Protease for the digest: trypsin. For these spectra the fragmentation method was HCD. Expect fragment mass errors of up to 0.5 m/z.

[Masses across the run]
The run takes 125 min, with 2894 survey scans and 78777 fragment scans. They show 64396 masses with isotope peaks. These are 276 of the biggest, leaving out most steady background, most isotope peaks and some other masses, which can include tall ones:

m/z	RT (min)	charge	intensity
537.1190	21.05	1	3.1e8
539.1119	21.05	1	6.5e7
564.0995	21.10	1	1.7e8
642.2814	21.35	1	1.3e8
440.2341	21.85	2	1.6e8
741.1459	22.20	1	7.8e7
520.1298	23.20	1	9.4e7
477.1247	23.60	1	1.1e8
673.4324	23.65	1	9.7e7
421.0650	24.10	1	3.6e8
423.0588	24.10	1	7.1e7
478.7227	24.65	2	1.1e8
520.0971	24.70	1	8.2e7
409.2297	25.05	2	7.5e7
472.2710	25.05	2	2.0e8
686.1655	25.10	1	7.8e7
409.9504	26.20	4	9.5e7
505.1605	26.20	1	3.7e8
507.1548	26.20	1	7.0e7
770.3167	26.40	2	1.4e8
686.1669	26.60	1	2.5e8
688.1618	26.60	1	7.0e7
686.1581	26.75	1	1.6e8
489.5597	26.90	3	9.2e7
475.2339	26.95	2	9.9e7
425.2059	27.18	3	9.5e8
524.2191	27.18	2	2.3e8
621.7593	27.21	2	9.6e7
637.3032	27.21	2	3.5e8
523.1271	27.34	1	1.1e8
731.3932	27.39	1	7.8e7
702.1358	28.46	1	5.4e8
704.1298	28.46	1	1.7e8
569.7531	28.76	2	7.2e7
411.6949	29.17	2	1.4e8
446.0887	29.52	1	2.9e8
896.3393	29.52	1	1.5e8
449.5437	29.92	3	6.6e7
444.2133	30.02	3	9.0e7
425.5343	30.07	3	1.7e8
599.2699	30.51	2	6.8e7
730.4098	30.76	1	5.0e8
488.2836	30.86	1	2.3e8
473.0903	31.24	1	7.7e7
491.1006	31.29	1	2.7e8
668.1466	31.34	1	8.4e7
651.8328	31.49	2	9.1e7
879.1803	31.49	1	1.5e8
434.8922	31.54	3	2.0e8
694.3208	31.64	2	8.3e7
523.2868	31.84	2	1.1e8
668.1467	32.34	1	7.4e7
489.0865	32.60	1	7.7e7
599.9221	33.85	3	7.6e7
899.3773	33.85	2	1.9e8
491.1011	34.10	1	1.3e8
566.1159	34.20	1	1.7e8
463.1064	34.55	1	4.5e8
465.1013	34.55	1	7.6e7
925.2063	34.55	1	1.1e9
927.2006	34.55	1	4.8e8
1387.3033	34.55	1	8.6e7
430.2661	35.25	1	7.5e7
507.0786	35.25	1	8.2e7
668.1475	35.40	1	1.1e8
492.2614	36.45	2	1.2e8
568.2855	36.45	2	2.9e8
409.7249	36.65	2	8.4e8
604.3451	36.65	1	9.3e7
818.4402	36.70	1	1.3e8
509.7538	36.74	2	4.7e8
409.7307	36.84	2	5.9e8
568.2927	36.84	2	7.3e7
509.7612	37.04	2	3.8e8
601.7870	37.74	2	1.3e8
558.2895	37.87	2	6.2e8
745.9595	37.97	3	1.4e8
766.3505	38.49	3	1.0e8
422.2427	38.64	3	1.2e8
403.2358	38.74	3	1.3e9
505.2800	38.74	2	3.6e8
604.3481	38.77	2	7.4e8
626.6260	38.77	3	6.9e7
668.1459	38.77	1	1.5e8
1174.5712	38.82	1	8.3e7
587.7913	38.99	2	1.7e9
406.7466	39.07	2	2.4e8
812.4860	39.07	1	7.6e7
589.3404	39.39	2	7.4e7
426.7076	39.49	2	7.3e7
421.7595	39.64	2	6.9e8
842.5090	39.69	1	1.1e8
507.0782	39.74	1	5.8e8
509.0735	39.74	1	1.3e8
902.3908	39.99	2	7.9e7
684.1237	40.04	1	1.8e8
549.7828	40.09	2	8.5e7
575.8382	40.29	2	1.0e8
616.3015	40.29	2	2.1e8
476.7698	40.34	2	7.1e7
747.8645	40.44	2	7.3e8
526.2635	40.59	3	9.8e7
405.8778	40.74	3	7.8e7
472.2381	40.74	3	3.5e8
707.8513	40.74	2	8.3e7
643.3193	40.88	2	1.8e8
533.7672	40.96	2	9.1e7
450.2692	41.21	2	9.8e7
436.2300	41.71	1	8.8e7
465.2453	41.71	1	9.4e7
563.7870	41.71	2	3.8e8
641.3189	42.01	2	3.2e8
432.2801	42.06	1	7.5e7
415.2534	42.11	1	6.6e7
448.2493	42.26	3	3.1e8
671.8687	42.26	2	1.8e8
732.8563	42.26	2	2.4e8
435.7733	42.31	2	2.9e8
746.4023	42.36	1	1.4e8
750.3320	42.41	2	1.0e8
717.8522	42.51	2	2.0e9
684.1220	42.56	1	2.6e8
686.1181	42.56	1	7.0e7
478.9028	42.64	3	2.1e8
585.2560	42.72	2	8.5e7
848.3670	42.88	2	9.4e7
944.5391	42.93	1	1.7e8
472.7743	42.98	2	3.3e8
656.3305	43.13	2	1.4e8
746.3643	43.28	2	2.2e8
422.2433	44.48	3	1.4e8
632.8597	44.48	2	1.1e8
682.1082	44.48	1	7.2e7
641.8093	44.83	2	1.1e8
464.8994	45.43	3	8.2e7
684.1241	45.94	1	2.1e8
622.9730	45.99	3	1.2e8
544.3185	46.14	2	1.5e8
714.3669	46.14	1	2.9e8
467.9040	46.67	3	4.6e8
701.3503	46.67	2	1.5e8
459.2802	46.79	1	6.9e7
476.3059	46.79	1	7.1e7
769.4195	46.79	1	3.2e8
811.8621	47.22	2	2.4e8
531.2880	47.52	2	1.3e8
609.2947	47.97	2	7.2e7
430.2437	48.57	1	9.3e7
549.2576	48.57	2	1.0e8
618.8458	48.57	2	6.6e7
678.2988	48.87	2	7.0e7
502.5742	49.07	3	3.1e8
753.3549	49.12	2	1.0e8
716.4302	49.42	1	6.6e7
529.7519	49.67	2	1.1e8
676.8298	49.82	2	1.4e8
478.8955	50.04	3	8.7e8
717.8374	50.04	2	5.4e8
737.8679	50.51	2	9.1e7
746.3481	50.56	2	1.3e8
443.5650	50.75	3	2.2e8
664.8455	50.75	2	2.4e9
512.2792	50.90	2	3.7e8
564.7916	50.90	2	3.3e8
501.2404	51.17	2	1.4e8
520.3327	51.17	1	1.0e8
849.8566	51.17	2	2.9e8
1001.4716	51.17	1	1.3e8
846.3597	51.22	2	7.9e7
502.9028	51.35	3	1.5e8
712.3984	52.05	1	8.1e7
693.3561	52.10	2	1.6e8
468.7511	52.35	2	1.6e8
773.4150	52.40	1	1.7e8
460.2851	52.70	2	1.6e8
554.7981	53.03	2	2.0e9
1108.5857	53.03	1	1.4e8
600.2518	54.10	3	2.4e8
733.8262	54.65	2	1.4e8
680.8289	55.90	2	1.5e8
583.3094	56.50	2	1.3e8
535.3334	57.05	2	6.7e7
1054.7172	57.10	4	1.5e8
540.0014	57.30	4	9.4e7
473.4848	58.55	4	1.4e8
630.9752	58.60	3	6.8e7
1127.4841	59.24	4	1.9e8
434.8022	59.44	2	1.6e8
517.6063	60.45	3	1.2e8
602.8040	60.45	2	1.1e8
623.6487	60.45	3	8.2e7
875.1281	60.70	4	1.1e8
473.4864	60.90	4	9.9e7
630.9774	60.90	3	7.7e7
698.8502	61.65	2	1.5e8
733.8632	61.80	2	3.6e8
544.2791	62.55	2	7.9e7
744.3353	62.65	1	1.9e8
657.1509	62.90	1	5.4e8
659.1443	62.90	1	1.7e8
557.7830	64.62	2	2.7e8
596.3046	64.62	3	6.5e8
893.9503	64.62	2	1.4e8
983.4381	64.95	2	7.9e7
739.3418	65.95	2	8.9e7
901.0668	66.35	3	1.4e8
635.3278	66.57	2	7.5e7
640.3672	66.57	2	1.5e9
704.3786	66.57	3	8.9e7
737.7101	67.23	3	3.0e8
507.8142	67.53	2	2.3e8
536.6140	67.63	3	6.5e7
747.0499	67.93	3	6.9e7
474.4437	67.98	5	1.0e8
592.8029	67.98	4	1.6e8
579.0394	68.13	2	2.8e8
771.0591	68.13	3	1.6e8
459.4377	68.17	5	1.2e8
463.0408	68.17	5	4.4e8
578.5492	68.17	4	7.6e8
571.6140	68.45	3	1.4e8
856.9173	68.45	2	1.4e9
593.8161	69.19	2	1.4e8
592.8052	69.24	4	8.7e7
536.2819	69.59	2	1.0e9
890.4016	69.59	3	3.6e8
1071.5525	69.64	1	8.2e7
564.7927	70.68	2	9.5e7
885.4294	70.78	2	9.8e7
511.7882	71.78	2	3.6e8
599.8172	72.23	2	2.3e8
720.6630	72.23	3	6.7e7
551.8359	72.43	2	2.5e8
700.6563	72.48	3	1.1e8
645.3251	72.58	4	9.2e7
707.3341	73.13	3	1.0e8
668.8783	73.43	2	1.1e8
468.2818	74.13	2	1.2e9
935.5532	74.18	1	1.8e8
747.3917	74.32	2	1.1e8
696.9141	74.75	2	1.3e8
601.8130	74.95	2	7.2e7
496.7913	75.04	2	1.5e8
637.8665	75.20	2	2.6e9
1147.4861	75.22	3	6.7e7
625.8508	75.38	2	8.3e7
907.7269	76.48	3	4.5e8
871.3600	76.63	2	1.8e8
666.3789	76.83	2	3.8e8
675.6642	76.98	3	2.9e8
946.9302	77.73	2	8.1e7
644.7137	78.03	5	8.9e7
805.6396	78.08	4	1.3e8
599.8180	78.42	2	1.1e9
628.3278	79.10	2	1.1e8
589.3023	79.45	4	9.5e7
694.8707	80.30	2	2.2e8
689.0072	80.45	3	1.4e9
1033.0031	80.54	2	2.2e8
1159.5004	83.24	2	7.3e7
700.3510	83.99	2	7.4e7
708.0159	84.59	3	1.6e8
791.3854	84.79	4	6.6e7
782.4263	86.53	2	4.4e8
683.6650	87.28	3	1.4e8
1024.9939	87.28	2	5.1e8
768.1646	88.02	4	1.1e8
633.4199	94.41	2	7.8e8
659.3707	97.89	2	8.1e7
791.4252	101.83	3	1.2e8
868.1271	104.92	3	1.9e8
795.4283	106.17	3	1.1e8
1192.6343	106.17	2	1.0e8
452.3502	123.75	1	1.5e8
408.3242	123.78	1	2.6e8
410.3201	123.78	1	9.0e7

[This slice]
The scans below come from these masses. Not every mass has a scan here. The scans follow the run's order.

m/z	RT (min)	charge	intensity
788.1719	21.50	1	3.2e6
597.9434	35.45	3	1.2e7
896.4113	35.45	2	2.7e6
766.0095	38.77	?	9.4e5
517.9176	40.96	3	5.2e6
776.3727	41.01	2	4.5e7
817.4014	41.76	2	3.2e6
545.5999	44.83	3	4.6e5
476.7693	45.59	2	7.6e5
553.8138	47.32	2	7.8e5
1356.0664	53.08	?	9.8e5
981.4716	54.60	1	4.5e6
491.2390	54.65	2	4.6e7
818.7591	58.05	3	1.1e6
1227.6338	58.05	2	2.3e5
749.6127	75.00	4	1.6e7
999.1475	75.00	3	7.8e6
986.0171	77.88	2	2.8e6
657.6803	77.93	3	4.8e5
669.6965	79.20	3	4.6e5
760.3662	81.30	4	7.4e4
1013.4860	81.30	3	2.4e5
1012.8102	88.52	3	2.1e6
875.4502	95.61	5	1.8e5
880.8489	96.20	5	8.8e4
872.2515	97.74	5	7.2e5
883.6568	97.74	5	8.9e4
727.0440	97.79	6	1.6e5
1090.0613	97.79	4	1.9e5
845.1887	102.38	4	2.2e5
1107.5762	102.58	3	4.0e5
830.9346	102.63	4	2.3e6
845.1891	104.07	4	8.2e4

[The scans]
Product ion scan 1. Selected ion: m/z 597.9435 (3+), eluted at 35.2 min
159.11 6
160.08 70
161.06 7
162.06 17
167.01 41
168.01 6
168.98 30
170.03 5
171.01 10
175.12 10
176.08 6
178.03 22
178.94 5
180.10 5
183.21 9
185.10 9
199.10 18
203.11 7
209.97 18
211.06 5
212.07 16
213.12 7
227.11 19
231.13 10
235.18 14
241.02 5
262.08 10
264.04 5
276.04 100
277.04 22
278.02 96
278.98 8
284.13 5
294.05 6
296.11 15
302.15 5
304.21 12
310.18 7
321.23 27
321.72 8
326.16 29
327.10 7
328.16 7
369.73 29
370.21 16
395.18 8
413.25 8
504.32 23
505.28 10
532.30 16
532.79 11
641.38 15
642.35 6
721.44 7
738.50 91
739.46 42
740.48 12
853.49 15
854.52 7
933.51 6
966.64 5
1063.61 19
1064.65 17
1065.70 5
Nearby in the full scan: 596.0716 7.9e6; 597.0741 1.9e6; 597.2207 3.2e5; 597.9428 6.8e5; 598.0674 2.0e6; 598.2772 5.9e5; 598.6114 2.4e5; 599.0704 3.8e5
Labelled peaks:
y1 +R	175.12
y2 +E	304.21
y4 +AE	504.32
y5 +H	641.38
y5^2	321.23
y6 +P	738.50
y6^2	369.73
y7 +D	853.49
y8 +L	966.64
y9 +P	1063.61
y9^2	532.30
b3 +GGP	212.07
b7	642.35
y6-17	721.44
y4 13C	505.28
y6 13C	739.46
y7 13C	854.52
Candidate: GGPETEASPLDPHAEER
Confidence: confident, 99%
Other candidates: none

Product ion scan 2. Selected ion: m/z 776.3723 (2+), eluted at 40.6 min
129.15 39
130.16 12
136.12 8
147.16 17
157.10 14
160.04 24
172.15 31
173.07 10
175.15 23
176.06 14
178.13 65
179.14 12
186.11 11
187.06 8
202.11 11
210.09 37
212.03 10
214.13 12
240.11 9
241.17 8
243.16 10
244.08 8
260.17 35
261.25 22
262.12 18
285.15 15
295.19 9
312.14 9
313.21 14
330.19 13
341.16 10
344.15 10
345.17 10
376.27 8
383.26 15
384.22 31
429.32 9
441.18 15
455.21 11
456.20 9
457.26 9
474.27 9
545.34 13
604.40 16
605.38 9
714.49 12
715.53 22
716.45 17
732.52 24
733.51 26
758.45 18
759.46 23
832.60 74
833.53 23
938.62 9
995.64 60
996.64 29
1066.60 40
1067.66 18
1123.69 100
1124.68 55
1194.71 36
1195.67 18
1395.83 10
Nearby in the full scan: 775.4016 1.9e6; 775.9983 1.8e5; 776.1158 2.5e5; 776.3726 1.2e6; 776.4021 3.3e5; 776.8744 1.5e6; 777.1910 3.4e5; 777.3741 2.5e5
Labelled peaks:
y1 +R	175.15
y3 +LE(cam)	474.27
y4 +A	545.34
y7 +GTE	832.60
y8 +Y	995.64
y9 +A	1066.60
y10 +G	1123.69
y11 +A	1194.71
y13 +SN	1395.83
b5	429.32
y6-17	758.45
b9-18	759.46
a2	129.15
immonium Y	136.12
y7 13C	833.53
y8 13C	996.64
y9 13C	1067.66
y10 13C	1124.68
y11 13C	1195.67
Candidate: VGSNAGAYGTEALE(cam)R
Confidence: leaning, 75%
Other candidates: anything else (doubtful, 25%)

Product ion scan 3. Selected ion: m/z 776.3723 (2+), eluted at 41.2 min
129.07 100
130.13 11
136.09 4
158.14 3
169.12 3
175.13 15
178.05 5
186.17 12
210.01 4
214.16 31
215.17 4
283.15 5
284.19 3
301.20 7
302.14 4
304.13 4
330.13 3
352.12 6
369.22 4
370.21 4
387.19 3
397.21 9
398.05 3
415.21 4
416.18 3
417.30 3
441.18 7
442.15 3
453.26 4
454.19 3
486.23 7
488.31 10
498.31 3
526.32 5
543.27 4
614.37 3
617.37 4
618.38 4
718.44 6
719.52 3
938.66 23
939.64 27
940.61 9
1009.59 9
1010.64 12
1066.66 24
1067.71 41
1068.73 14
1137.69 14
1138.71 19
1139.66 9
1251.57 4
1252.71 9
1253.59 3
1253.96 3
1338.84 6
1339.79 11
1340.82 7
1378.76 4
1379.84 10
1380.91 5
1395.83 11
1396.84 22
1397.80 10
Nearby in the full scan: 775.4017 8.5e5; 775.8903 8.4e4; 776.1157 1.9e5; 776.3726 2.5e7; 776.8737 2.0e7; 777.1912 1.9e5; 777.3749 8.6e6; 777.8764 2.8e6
Labelled peaks:
y1 +R	175.13
y2 +E	304.13
y4 +AL	488.31
y5 +E	617.37
y6 +T	718.44
y8 +YG	938.66
y9 +A	1009.59
y10 +G	1066.66
y11 +A	1137.69
y12 +N	1251.57
y13 +S	1338.84
y14 +G	1395.83
b2 +(cam)-VG	214.16
b3 +S	301.20
b4 +N	415.21
b5 +A	486.23
b6 +G	543.27
b7 +A	614.37
y1-17	158.14
y14-17	1378.76
b3-18	283.15
b4-18	397.21
b6-17	526.32
a1	129.07
a2	186.17
a4	387.19
immonium Y	136.09
b4-18 13C	398.05
y6 13C	719.52
Candidate: (cam)-VGSNAGAYGTEALER
Confidence: fairly confident, 85%
Other candidates: anything else (doubtful, 15%)

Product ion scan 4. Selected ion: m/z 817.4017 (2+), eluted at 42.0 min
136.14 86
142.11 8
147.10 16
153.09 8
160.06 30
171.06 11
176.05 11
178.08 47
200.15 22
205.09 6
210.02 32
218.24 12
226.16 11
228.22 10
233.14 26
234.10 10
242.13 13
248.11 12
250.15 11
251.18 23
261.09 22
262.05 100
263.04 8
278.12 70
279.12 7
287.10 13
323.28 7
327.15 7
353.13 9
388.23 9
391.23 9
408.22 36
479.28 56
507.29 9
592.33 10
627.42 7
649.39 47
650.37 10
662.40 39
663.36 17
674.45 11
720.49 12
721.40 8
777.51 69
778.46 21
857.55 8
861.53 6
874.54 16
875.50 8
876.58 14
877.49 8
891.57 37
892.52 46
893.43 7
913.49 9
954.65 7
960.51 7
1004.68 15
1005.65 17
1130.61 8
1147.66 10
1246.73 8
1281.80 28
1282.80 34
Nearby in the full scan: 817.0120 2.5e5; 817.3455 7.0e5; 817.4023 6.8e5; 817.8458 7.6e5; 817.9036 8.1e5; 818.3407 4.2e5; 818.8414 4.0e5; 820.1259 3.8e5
Labelled peaks:
y1 +K	147.10
y2 +A	218.24
y4 +AV	388.23
y12^2	674.45
b2 +(cam)-DN	287.10
b7	913.49
b9 +YA	1147.66
b10 +V	1246.73
y2-18	200.15
b9-17	1130.61
immonium Y	136.14
Candidate: (cam)-DNPQTHYYAVAVAK
Confidence: doubtful, 20%
Other candidates: D(cam)NPQTHYYAVAVAK (doubtful, 10%); anything else (leaning, 70%)

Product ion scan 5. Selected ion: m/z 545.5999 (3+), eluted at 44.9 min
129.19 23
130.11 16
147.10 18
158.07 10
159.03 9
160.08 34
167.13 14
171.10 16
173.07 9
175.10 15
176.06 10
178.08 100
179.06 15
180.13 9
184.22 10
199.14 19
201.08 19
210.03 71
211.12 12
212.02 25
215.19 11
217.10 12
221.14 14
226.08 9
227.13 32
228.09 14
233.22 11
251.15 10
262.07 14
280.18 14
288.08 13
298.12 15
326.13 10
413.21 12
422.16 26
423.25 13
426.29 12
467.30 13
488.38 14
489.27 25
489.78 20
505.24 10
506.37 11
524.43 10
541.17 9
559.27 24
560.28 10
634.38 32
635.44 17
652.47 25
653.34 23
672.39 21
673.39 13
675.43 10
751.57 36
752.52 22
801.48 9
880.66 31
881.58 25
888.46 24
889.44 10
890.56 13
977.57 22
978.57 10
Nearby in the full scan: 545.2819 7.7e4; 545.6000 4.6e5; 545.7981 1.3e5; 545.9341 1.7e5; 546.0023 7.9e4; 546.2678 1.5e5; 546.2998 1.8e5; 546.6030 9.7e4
Labelled peaks:
y1 +K	147.10
y2 +D	262.07
y3 +C(cam)	422.16
y4 +H	559.27
y4^2	280.18
y5 +L	672.39
y6 +E	801.48
y7 +S	888.46
b5	505.24
b6 +E	634.38
y1-18	129.19
y4 13C	560.28
b6 13C	635.44
y7 13C	889.44
Candidate: KGTFAELSELHC(cam)DK
Confidence: confident, 99%
Other candidates: none

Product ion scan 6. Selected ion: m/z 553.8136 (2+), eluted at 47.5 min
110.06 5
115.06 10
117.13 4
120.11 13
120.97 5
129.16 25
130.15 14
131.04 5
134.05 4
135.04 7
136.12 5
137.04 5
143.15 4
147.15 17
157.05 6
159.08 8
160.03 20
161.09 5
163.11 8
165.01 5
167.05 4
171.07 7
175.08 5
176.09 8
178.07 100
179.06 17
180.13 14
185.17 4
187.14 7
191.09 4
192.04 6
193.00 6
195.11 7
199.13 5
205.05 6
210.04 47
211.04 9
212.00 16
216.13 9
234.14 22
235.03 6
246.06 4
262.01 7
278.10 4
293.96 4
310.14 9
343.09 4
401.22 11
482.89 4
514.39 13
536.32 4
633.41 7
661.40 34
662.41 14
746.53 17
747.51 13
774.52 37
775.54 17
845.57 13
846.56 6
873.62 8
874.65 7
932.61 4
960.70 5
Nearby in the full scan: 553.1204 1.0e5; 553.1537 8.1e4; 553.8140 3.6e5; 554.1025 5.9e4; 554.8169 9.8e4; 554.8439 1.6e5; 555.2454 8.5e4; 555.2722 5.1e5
Labelled peaks:
y1 +K	147.15
y2 +S	234.14
b3 +RED	401.22
b4 +L	514.39
b5 +F	661.40
b6 +I	774.52
b7 +V	873.62
b8 +S	960.70
y2-18	216.13
a5	633.41
a7	845.57
a1 or y1-18	129.16
immonium F	120.11
b5 13C	662.41
b6 13C	775.54
Candidate: REDLFIVSK
Confidence: fairly confident, 90%
Other candidates: none

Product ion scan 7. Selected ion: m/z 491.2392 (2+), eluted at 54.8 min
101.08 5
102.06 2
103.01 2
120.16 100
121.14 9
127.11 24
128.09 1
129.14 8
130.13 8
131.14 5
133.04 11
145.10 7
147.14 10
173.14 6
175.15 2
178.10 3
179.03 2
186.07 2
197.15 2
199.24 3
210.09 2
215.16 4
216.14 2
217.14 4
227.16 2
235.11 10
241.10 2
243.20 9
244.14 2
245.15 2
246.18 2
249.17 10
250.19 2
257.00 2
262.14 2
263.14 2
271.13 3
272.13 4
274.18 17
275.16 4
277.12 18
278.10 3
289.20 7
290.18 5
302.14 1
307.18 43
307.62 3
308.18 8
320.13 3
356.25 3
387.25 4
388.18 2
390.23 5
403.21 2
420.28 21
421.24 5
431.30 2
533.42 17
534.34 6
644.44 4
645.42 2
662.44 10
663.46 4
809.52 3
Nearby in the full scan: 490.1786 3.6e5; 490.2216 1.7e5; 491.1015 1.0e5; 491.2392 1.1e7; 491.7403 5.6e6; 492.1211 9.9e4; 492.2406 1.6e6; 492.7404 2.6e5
Labelled peaks:
y1 +K	147.14
y2 +C(cam)	307.18
y3 +L	420.28
y4 +L	533.42
y5 +E	662.44
y6 +F	809.52
b2 +GD	173.14
b3 +F	320.13
y1-18	129.14
y1-17	130.13
y2-18	289.20
y3-17	403.21
y5-18	644.44
a2	145.10
immonium F	120.16
y5 13C	663.46
Candidate: GDFELLC(cam)K
Confidence: confident, 99%
Other candidates: none

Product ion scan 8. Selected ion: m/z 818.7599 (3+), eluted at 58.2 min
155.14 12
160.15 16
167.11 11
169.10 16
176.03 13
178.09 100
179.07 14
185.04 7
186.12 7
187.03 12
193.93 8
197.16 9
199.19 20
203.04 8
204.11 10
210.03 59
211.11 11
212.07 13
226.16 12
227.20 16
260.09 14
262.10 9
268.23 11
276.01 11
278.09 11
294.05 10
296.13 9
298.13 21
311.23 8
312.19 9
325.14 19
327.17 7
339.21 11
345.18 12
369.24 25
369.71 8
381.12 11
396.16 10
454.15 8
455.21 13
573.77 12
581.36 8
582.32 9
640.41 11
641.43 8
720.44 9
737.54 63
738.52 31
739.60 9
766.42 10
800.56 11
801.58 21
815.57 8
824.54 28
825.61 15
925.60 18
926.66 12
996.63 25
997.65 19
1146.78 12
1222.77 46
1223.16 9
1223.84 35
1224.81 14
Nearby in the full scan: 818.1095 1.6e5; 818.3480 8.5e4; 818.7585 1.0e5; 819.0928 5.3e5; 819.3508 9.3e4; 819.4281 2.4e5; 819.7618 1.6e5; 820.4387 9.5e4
Labelled peaks:
y6	640.41
y7 +P	737.54
y7^2	369.24
y8 +S	824.54
y9 +T	925.60
y10 +A	996.63
y12 +PE	1222.77
b3 +GAP	226.16
b4 +V	325.14
b6 +QE	582.32
b8 +SP	766.42
b12^2	581.36
y7-17	720.44
y7 13C	738.52
y8 13C	825.61
y9 13C	926.66
y10 13C	997.65
Candidate: GAPVQESPQPGLAPEATSPPASPLR
Confidence: fairly confident, 90%
Other candidates: none

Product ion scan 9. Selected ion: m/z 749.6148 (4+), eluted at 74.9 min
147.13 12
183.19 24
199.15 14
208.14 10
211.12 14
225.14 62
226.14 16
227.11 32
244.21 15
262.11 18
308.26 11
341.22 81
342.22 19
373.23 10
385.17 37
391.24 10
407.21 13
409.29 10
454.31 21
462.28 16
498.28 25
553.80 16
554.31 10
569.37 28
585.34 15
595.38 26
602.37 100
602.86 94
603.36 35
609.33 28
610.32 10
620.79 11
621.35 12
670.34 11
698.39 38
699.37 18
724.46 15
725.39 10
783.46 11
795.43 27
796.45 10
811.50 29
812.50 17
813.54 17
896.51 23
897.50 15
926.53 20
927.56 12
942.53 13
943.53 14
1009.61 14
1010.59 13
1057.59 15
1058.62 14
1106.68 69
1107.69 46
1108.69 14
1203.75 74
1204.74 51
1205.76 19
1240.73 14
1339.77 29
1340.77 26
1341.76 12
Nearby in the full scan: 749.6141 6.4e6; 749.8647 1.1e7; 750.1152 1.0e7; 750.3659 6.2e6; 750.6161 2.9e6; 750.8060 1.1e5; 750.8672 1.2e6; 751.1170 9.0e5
Labelled peaks:
y1 +K	147.13
y2 +D	262.11
y3 +E	391.24
y4 +A	462.28
y5 +F	609.33
y6 +D	724.46
y7 +A	795.43
y8 +T	896.51
y9 +L	1009.61
y10 +P	1106.68
y11 +P	1203.75
y11^2	602.37
b2 +SH	225.14
b3 +C(cam)	385.17
b4 +I	498.28
b5 +A	569.37
b6 +E	698.39
b7 +I	811.50
b8 +D	926.53
b10^2 +KD	585.34
b11^2 +A	620.79
b12 +V	1339.77
y2-18	244.21
y3-18	373.23
b12^2 or a6	670.34
b14^2 or a7	783.46
b11 or y23-18^2	1240.73
y5 13C	610.32
b6 13C	699.37
y7 13C	796.45
b7 13C	812.50
y8 13C	897.50
b8 13C	927.56
y10 13C	1107.69
y11 13C	1204.74
b12 13C	1340.77
Candidate: SHC(cam)IAEIDKDAVPENLPPLTADFAEDK
Confidence: confident, 99%
Other candidates: none

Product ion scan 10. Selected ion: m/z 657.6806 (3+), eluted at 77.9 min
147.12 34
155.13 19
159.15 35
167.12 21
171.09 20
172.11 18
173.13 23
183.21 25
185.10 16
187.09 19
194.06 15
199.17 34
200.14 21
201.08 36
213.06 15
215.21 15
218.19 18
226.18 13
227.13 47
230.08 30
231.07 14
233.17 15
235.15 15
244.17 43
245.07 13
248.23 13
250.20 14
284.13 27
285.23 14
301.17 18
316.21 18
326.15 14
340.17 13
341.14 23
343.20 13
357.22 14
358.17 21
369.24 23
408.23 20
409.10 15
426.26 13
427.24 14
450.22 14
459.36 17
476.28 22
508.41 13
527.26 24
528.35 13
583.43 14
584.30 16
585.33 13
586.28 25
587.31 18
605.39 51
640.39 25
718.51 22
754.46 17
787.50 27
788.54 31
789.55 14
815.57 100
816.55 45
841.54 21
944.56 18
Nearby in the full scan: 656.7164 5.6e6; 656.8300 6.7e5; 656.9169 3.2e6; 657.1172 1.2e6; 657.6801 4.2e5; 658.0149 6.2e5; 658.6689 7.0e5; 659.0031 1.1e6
Labelled peaks:
y4	476.28
y5 +E	605.39
y6 +L	718.51
y7 +P	815.57
y8 +E	944.56
b2 +LL	227.13
b5 +EID	584.30
y4-17	459.36
a2	199.17
y7 13C	816.55
Candidate: LLEIDSVGAEEPLETSLR
Confidence: fairly confident, 90%
Other candidates: none

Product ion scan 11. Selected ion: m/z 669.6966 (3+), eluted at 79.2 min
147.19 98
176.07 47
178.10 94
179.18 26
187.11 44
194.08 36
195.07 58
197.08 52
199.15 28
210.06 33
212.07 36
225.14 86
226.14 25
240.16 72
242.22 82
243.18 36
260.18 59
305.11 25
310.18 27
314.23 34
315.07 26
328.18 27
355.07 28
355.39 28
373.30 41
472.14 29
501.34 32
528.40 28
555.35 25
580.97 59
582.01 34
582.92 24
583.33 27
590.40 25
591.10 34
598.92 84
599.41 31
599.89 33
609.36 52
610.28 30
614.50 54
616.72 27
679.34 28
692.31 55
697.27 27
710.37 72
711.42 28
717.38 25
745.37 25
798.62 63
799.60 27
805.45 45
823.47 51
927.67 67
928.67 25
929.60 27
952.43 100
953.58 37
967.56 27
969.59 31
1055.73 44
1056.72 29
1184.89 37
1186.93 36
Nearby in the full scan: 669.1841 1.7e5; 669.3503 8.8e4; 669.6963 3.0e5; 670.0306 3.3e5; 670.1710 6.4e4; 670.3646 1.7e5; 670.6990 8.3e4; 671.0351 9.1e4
Labelled peaks:
y1 +K	147.19
y2 +L	260.18
y3 +L	373.30
y4 +Q	501.34
y5 +L	614.50
y7 +AL	798.62
y8 +E	927.67
y9 +K	1055.73
y9^2	528.40
y10 +E	1184.89
b2 +HS	225.14
b6	609.36
b6^2	305.11
b7 +T	710.37
b8 +I	823.47
b9 +E	952.43
b13^2	697.27
y2-18	242.22
y3-18	355.39
b7-18	692.31
b8-18	805.45
a2	197.08
b7 13C	711.42
y7 13C	799.60
y8 13C	928.67
b9 13C	953.58
y9 13C	1056.72
Candidate: HSGPDDTIEKEALLQLLK
Confidence: confident, 99%
Other candidates: none

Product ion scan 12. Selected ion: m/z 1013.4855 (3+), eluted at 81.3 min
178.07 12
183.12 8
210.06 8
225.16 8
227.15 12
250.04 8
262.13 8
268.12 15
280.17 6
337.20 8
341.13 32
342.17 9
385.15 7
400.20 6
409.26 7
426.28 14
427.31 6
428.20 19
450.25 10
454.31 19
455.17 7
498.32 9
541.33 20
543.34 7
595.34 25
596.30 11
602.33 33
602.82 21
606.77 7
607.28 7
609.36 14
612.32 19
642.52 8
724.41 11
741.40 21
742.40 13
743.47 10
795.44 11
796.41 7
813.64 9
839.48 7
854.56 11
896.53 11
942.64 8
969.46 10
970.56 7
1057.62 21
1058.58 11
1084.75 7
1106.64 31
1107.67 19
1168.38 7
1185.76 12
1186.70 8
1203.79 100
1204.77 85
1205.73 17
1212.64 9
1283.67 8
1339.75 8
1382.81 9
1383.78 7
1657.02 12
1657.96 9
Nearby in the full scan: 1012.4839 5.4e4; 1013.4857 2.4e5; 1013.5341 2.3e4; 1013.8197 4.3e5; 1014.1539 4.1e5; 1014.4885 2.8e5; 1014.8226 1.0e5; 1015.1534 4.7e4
Relative to scan 9, the neutral mass is about 43.00 Da heavier. Shared peaks include scan 9's y2, y5, y6, y7, y8, y10, y11 and y11^2. Shifted by that mass: scan 9's b2 to 268.12, b3 to 428.20, b4 to 541.33, b5 to 612.32, b6 to 741.40.
Labelled peaks:
y2 +DK	262.13
y5 +FAE	609.36
y6 +D	724.41
y7 +A	795.44
y8 +T	896.53
y10 +PL	1106.64
y11 +P	1203.79
y11^2	602.33
y15	1657.02
b2 +(carb)-SH	268.12
b3 +C(cam)	428.20
b4 +I	541.33
b5 +A	612.32
b6 +E	741.40
b7 +I	854.56
b8 +D	969.46
b10 +KD	1212.64
b11 +A	1283.67
b11^2	642.52
b12 +V	1382.81
y11-18	1185.76
b5-17	595.34
a3	400.20
b5-17 13C	596.30
y7 13C	796.41
b8 13C	970.56
y10 13C	1107.67
y11 13C	1204.77
b12 13C	1383.78
y15 13C	1657.96
Candidate: (carb)-SHC(cam)IAEIDKDAVPENLPPLTADFAEDK
Confidence: fairly confident, 85%
Other candidates: anything else (doubtful, 15%)

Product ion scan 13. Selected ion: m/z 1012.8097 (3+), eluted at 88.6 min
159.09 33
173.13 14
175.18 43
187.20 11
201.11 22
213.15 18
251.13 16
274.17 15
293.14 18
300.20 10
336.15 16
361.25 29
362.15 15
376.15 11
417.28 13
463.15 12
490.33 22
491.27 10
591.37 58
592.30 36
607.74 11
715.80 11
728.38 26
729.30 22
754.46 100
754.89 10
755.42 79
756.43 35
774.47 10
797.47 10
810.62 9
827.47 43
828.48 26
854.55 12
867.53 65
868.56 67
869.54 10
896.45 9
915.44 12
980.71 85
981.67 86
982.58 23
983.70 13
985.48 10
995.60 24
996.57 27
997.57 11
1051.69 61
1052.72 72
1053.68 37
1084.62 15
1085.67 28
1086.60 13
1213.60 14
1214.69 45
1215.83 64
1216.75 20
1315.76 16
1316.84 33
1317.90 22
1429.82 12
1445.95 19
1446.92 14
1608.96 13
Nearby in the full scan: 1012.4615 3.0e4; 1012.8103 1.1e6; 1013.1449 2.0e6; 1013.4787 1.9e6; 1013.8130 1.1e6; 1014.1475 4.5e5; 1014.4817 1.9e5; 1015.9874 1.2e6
Labelled peaks: no assignments
Candidate: unidentified

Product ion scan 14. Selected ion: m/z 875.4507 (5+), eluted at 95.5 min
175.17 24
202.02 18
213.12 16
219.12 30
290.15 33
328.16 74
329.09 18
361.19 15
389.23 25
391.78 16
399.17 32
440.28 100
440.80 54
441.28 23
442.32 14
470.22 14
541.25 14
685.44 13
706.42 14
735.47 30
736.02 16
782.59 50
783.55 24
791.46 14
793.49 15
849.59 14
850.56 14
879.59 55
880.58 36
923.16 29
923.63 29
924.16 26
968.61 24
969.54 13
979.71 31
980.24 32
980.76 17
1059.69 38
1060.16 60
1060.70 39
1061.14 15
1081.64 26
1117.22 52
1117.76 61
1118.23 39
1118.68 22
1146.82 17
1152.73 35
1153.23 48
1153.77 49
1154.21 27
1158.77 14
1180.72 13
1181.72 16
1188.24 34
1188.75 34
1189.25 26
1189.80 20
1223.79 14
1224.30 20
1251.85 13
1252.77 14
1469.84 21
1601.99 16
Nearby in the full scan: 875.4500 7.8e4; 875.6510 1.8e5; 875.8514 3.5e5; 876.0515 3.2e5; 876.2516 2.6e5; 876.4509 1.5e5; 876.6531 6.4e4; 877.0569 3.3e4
Labelled peaks:
y1 +R	175.17
y3^2 +LH	213.12
y5 +FL	685.44
y6 +P	782.59
y6^2	391.78
y7 +P	879.59
y7^2	440.28
y10 +PGL	1146.82
y16^2	923.16
y17^2 +L	979.71
y18^2 +C(cam)	1059.69
y19^2 +D	1117.22
y20^2 +A	1152.73
y21^2 +A	1188.24
y22^2 +A	1223.79
b2 +AM(ox)	219.12
b3 +A	290.15
b4 +V	389.23
b14-18	1469.84
a4	361.19
b16^2 or y15^2	849.59
y6 13C	783.55
y7 13C	880.58
Candidate: AM(ox)AVLTDHPYASLTLPDDAAADC(cam)LFLRPGQPGLPPFLLHR
Confidence: fairly confident, 90%
Other candidates: none

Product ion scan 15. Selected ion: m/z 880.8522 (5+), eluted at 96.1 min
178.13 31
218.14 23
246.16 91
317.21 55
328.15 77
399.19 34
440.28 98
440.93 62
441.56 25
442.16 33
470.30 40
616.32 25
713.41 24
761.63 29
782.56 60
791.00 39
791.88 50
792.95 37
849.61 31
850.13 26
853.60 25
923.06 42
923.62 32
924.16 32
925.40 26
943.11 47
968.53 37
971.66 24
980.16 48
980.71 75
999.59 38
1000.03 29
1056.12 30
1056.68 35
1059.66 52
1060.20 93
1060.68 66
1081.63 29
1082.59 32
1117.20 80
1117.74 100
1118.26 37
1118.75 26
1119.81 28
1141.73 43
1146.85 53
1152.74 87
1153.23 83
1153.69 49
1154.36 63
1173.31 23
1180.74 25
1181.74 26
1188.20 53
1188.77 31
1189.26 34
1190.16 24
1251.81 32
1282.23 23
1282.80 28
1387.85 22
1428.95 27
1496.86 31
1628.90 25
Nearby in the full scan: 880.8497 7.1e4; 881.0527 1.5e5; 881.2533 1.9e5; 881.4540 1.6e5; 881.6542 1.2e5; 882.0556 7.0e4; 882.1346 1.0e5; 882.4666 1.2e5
Labelled peaks:
y6	782.56
y10	1146.85
y13 +PGQ	1428.95
y15^2 +LR	849.61
y16^2 +F	923.06
y18^2 +C(cam)L	1059.66
y19^2 +D	1117.20
y20^2 +A	1152.74
y21^2 +A	1188.20
b2 +(carb)-AM	246.16
b3 +A	317.21
a2	218.14
Candidate: (carb)-AMAVLTDHPYASLTLPDDAAADC(cam)LFLRPGQPGLPPFLLHR
Confidence: doubtful, 30%
Other candidates: anything else (leaning, 70%)

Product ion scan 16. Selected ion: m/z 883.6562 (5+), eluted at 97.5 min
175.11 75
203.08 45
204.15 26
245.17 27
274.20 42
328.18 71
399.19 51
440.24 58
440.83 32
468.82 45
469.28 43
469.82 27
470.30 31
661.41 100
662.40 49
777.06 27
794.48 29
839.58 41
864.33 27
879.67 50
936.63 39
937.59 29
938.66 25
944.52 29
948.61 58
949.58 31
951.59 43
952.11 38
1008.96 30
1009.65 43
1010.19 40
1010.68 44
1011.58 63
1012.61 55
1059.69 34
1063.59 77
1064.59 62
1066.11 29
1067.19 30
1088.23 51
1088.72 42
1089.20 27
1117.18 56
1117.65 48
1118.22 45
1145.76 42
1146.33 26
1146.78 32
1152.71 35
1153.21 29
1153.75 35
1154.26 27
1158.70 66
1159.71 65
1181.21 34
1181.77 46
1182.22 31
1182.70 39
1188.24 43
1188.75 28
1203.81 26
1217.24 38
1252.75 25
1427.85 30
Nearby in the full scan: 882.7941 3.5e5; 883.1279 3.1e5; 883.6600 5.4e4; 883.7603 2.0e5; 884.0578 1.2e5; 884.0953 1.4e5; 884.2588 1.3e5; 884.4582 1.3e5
Labelled peaks:
y6	839.58
y7 +P	936.63
y10 +PGL	1203.81
y18^2	1088.23
y19^2 +D	1145.76
y20^2 +A	1181.21
y25^3	944.52
b2 +AM	203.08
b3 +A	274.20
y1 or a2	175.11
b9^2 or y7^2	468.82
y7 13C	937.59
Candidate: AMAVLTDHPYASLTLPDDAAADC(cam)LFLRPGQPGLPPFLLH(cam)R
Confidence: doubtful, 25%
Other candidates: anything else (leaning, 75%)

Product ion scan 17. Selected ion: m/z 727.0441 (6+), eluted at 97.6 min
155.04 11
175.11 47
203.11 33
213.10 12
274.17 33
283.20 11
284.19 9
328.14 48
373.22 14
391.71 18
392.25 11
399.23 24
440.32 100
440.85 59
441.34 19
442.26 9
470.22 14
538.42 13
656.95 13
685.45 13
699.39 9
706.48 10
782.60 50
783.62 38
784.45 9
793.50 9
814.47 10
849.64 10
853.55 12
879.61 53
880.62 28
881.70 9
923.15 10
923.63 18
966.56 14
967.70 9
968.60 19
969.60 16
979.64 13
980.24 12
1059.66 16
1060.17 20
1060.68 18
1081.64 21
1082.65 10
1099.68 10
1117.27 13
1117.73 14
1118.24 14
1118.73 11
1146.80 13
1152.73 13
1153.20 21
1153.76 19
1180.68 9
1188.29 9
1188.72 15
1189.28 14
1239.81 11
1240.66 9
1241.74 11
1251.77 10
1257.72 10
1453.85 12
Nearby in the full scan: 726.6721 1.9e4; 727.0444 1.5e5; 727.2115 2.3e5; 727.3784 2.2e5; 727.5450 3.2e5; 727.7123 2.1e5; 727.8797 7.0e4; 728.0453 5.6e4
Compared with scan 14, the neutral mass is about 16.00 Da lighter. The peaks in common include that scan's y7, y7^2, y10, y16^2, y17^2, y18^2, y20^2 and y21^2. Moved by the same mass: scan 14's b2 to 203.11, b3 to 274.17, b4 to 373.22.
Labelled peaks:
y1 +R	175.11
y4 +LLH	538.42
y5 +F	685.45
y6 +P	782.60
y7 +P	879.61
y7^2	440.32
y10 +PGL	1146.80
y15^2	849.64
y16^2 +F	923.15
y17^2 +L	979.64
y18^2 +C(cam)	1059.66
y20^2 +AD	1152.73
y21^2 +A	1188.29
b2 +AM	203.11
b3 +A	274.17
b4 +V	373.22
b10	1099.68
b14-18	1453.85
y7 13C	880.62
Candidate: AMAVLTDHPYASLTLPDDAAADC(cam)LFLRPGQPGLPPFLLHR
Confidence: fairly confident, 90%
Other candidates: none

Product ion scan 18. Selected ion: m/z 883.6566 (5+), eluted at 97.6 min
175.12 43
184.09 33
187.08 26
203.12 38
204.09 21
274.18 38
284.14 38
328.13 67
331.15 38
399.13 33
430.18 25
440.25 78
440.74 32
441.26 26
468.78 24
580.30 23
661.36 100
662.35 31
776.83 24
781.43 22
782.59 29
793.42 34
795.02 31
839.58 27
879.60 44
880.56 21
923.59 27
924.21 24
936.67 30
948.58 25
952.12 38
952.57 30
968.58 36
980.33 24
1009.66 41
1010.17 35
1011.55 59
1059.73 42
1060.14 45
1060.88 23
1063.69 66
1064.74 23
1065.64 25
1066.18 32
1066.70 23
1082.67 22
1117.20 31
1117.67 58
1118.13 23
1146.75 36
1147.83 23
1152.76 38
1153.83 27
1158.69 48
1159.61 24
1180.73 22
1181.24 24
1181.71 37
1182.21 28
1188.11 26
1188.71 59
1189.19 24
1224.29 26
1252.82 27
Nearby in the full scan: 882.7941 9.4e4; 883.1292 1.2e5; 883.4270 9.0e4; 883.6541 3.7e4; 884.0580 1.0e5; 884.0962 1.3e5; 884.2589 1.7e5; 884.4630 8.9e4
Labelled peaks:
y1 +R	175.12
y6	782.59
y7 +P	879.60
y10 +PGL	1146.75
y18^2	1059.73
y20^2 +AD	1152.76
y21^2 +A	1188.11
b2 +AM	203.12
b3 +A	274.18
b8	839.58
b9^2 +P	468.78
b21-18^2 or y29^3	1082.67
y7 13C	880.56
y10 13C	1147.83
Candidate: AMAVLTDHPYASLTLPD(cam)DAAADC(cam)LFLRPGQPGLPPFLLHR
Confidence: doubtful, 10%
Other candidates: AMAVLTDHPYASLTLPDD(cam)AAADC(cam)LFLRPGQPGLPPFLLHR (doubtful, 10%); AMAVLTDH(cam)PYASLTLPDDAAADC(cam)LFLRPGQPGLPPFLLHR (doubtful, 10%); (cam)-AMAVLTDHPYASLTLPDDAAADC(cam)LFLRPGQPGLPPFLLHR (doubtful, 5%); anything else (leaning, 65%)

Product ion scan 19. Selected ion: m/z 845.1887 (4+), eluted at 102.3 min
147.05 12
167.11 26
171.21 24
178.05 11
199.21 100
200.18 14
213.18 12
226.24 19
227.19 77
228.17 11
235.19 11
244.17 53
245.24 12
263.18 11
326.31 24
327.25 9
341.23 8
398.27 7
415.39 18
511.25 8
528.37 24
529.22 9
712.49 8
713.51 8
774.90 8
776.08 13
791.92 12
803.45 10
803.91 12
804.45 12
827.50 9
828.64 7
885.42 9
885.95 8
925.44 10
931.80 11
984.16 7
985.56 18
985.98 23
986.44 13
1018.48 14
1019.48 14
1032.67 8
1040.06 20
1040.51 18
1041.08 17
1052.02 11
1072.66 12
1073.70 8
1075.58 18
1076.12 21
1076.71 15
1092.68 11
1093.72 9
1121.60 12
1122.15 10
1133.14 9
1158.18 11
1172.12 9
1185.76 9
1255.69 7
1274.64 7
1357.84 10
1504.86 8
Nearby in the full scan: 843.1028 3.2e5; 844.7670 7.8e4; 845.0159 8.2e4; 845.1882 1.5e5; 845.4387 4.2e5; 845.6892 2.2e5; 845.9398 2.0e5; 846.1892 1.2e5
Labelled peaks: no assignments
Candidate: not identified

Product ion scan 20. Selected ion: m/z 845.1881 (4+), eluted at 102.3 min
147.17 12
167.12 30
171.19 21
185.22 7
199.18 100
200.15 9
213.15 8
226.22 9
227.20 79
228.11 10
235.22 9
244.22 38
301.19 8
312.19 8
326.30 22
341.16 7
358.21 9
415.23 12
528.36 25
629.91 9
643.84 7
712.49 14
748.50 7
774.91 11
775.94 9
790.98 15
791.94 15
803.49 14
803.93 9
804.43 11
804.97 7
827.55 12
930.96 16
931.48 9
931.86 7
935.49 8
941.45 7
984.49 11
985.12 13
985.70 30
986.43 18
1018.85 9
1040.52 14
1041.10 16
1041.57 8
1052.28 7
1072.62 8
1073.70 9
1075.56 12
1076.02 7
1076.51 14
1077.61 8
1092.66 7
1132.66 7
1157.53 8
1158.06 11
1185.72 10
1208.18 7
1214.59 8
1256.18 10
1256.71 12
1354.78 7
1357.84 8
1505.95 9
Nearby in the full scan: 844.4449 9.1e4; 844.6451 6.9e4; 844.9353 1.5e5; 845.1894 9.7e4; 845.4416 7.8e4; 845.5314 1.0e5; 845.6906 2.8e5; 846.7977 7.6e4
Labelled peaks:
y1 +K	147.17
y2 +P	244.22
y3 +N	358.21
y4 +G	415.23
y5 +L	528.36
y7 +AI	712.49
y8 +D	827.55
y10 +SA	985.70
y11 +S	1072.62
y12 +L	1185.72
y14 +GD	1357.84
y24^3	930.96
b2 +LL	227.20
b3 +V	326.30
b10	1256.71
y2-18	226.22
y3-17	341.16
a2	199.18
Candidate: LLVVYPWTQRFFEH(cam)FGDLSSADAILGNPK
Confidence: tentative, 45%
Other candidates: LLVVYPWTQRFFE(cam)HFGDLSSADAILGNPK (doubtful, 15%); anything else (tentative, 40%)

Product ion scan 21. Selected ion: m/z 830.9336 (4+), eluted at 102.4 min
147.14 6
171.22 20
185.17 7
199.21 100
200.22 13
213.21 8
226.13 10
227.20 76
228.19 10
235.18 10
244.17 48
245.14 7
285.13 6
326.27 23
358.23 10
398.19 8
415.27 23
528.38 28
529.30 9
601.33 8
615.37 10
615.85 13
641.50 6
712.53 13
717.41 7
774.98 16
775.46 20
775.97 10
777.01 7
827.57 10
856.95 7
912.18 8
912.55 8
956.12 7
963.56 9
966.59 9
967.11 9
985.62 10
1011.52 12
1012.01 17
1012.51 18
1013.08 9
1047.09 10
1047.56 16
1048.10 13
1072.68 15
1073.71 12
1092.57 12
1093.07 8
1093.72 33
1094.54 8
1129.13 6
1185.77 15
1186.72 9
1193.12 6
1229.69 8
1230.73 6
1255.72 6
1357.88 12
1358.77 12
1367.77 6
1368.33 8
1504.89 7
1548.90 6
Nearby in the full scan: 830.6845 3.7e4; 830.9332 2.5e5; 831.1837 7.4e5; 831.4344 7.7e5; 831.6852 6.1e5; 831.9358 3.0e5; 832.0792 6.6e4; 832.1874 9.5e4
Labelled peaks:
y1 +K	147.14
y2 +P	244.17
y3 +N	358.23
y4 +G	415.27
y5 +L	528.38
y6 +I	641.50
y7 +A	712.53
y8 +D	827.57
y10 +SA	985.62
y12 +LS	1185.77
y14 +GD	1357.88
y15 +F	1504.89
y24^3	912.18
y25^3 +Y	966.59
b2 +LL	227.20
b3 +V	326.27
b4^2 +V	213.21
b16^2	1011.52
y2-18	226.13
y4-17	398.19
a2	199.21
y11 or a9	1072.68
y5 13C	529.30
y12 13C	1186.72
Candidate: LLVVYPWTQRFFEHFGDLSSADAILGNPK
Confidence: confident, 99%
Other candidates: none

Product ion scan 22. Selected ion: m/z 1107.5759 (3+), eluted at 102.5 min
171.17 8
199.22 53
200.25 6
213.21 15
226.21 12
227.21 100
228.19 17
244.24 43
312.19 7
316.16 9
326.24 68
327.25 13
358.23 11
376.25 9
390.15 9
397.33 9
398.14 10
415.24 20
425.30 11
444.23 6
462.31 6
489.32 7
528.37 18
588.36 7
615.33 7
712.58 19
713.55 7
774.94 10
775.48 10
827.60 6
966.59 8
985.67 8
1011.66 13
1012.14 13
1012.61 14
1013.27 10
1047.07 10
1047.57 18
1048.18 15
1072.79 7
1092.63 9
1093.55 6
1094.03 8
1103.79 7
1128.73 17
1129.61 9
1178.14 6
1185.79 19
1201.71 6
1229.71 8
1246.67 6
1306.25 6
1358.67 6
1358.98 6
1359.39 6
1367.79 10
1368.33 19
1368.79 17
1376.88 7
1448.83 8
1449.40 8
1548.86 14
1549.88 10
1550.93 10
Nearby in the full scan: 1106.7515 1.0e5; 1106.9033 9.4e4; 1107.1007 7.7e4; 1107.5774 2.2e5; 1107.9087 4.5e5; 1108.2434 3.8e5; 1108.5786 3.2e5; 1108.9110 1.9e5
The same neutral mass as scan 21, in a different charge state and at about the same time. The peaks in common include that scan's y2, y3, y4, y5, y7, y8, y10 and y12.
Labelled peaks:
y2 +PK	244.24
y3 +N	358.23
y4 +G	415.24
y5 +L	528.37
y7 +AI	712.58
y8 +D	827.60
y10 +SA	985.67
y12 +LS	1185.79
y25^2	1448.83
b2 +LL	227.21
b3 +V	326.24
b4 +V	425.30
b4^2	213.21
b5 +Y	588.36
b12	1550.93
y2-18	226.21
y4-17	398.14
a2	199.22
a4 or y4-18	397.33
y7 13C	713.55
Candidate: LLVVYPWTQRFFEHFGDLSSADAILGNPK
Confidence: confident, 99%
Other candidates: none

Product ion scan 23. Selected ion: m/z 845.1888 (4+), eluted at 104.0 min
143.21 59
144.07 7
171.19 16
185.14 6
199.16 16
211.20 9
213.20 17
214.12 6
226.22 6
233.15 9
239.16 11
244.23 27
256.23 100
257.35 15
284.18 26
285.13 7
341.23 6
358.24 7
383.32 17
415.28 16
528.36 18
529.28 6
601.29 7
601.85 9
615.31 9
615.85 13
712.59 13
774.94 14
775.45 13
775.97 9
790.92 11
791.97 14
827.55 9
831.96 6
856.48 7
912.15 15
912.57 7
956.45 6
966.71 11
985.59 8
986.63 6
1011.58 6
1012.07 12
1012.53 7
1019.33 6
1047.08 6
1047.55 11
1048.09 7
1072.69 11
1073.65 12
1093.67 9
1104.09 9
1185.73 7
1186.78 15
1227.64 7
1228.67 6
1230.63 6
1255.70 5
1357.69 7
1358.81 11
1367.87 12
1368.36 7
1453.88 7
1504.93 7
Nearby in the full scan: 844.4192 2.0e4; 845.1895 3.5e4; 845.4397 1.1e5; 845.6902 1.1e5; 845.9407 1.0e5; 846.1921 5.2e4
Against scan 22, this peptide measures about 57.02 Da heavier. Recurring here: that scan's y2, y3, y4, y5, y7, y8, y10 and y12. Moved by the same mass: that scan's b2 to 284.18, b3 to 383.32.
Labelled peaks:
y2 +PK	244.23
y3 +N	358.24
y4 +G	415.28
y5 +L	528.36
y7 +AI	712.59
y8 +D	827.55
y10 +SA	985.59
y11 +S	1072.69
y12 +L	1185.73
y14 +GD	1357.69
y15 +F	1504.93
y24^3	912.15
b1 +(cam)-L	171.19
b2 +L	284.18
b3 +V	383.32
y2-18	226.22
y3-17	341.23
a1	143.21
a2	256.23
y5 13C	529.28
Candidate: (cam)-LLVVYPWTQRFFEHFGDLSSADAILGNPK
Confidence: leaning, 75%
Other candidates: anything else (doubtful, 25%)

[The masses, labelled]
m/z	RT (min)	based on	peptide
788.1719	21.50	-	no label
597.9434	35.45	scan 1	GGPETEASPLDPHAEER
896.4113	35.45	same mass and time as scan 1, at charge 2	GGPETEASPLDPHAEER
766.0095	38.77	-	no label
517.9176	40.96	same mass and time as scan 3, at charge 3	(cam)-VGSNAGAYGTEALER
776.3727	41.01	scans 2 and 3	(cam)-VGSNAGAYGTEALER
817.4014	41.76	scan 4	(cam)-DNPQTHYYAVAVAK (only a guess)
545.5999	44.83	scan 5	KGTFAELSELHC(cam)DK
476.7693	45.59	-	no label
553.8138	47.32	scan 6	REDLFIVSK
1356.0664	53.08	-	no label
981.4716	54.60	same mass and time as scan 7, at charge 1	GDFELLC(cam)K
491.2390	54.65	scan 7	GDFELLC(cam)K
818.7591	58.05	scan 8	GAPVQESPQPGLAPEATSPPASPLR
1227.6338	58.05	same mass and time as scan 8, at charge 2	GAPVQESPQPGLAPEATSPPASPLR
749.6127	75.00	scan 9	SHC(cam)IAEIDKDAVPENLPPLTADFAEDK
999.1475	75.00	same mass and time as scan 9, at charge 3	SHC(cam)IAEIDKDAVPENLPPLTADFAEDK
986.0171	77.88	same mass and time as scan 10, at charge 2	LLEIDSVGAEEPLETSLR
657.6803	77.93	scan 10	LLEIDSVGAEEPLETSLR
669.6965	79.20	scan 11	HSGPDDTIEKEALLQLLK
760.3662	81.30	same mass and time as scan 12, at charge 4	(carb)-SHC(cam)IAEIDKDAVPENLPPLTADFAEDK
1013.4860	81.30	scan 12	(carb)-SHC(cam)IAEIDKDAVPENLPPLTADFAEDK
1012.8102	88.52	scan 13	no label
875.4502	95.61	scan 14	AM(ox)AVLTDHPYASLTLPDDAAADC(cam)LFLRPGQPGLPPFLLHR
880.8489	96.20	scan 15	(carb)-AMAVLTDHPYASLTLPDDAAADC(cam)LFLRPGQPGLPPFLLHR (only a guess)
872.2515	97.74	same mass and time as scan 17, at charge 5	AMAVLTDHPYASLTLPDDAAADC(cam)LFLRPGQPGLPPFLLHR
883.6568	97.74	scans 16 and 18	AMAVLTDHPYASLTLPDDAAADC(cam)LFLRPGQPGLPPFLLH(cam)R (only a guess)
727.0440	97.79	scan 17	AMAVLTDHPYASLTLPDDAAADC(cam)LFLRPGQPGLPPFLLHR
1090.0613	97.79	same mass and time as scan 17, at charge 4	AMAVLTDHPYASLTLPDDAAADC(cam)LFLRPGQPGLPPFLLHR
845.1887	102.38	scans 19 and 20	LLVVYPWTQRFFEH(cam)FGDLSSADAILGNPK (only a guess)
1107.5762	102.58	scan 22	LLVVYPWTQRFFEHFGDLSSADAILGNPK
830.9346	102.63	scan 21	LLVVYPWTQRFFEHFGDLSSADAILGNPK
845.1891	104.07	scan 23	(cam)-LLVVYPWTQRFFEHFGDLSSADAILGNPK (uncertain)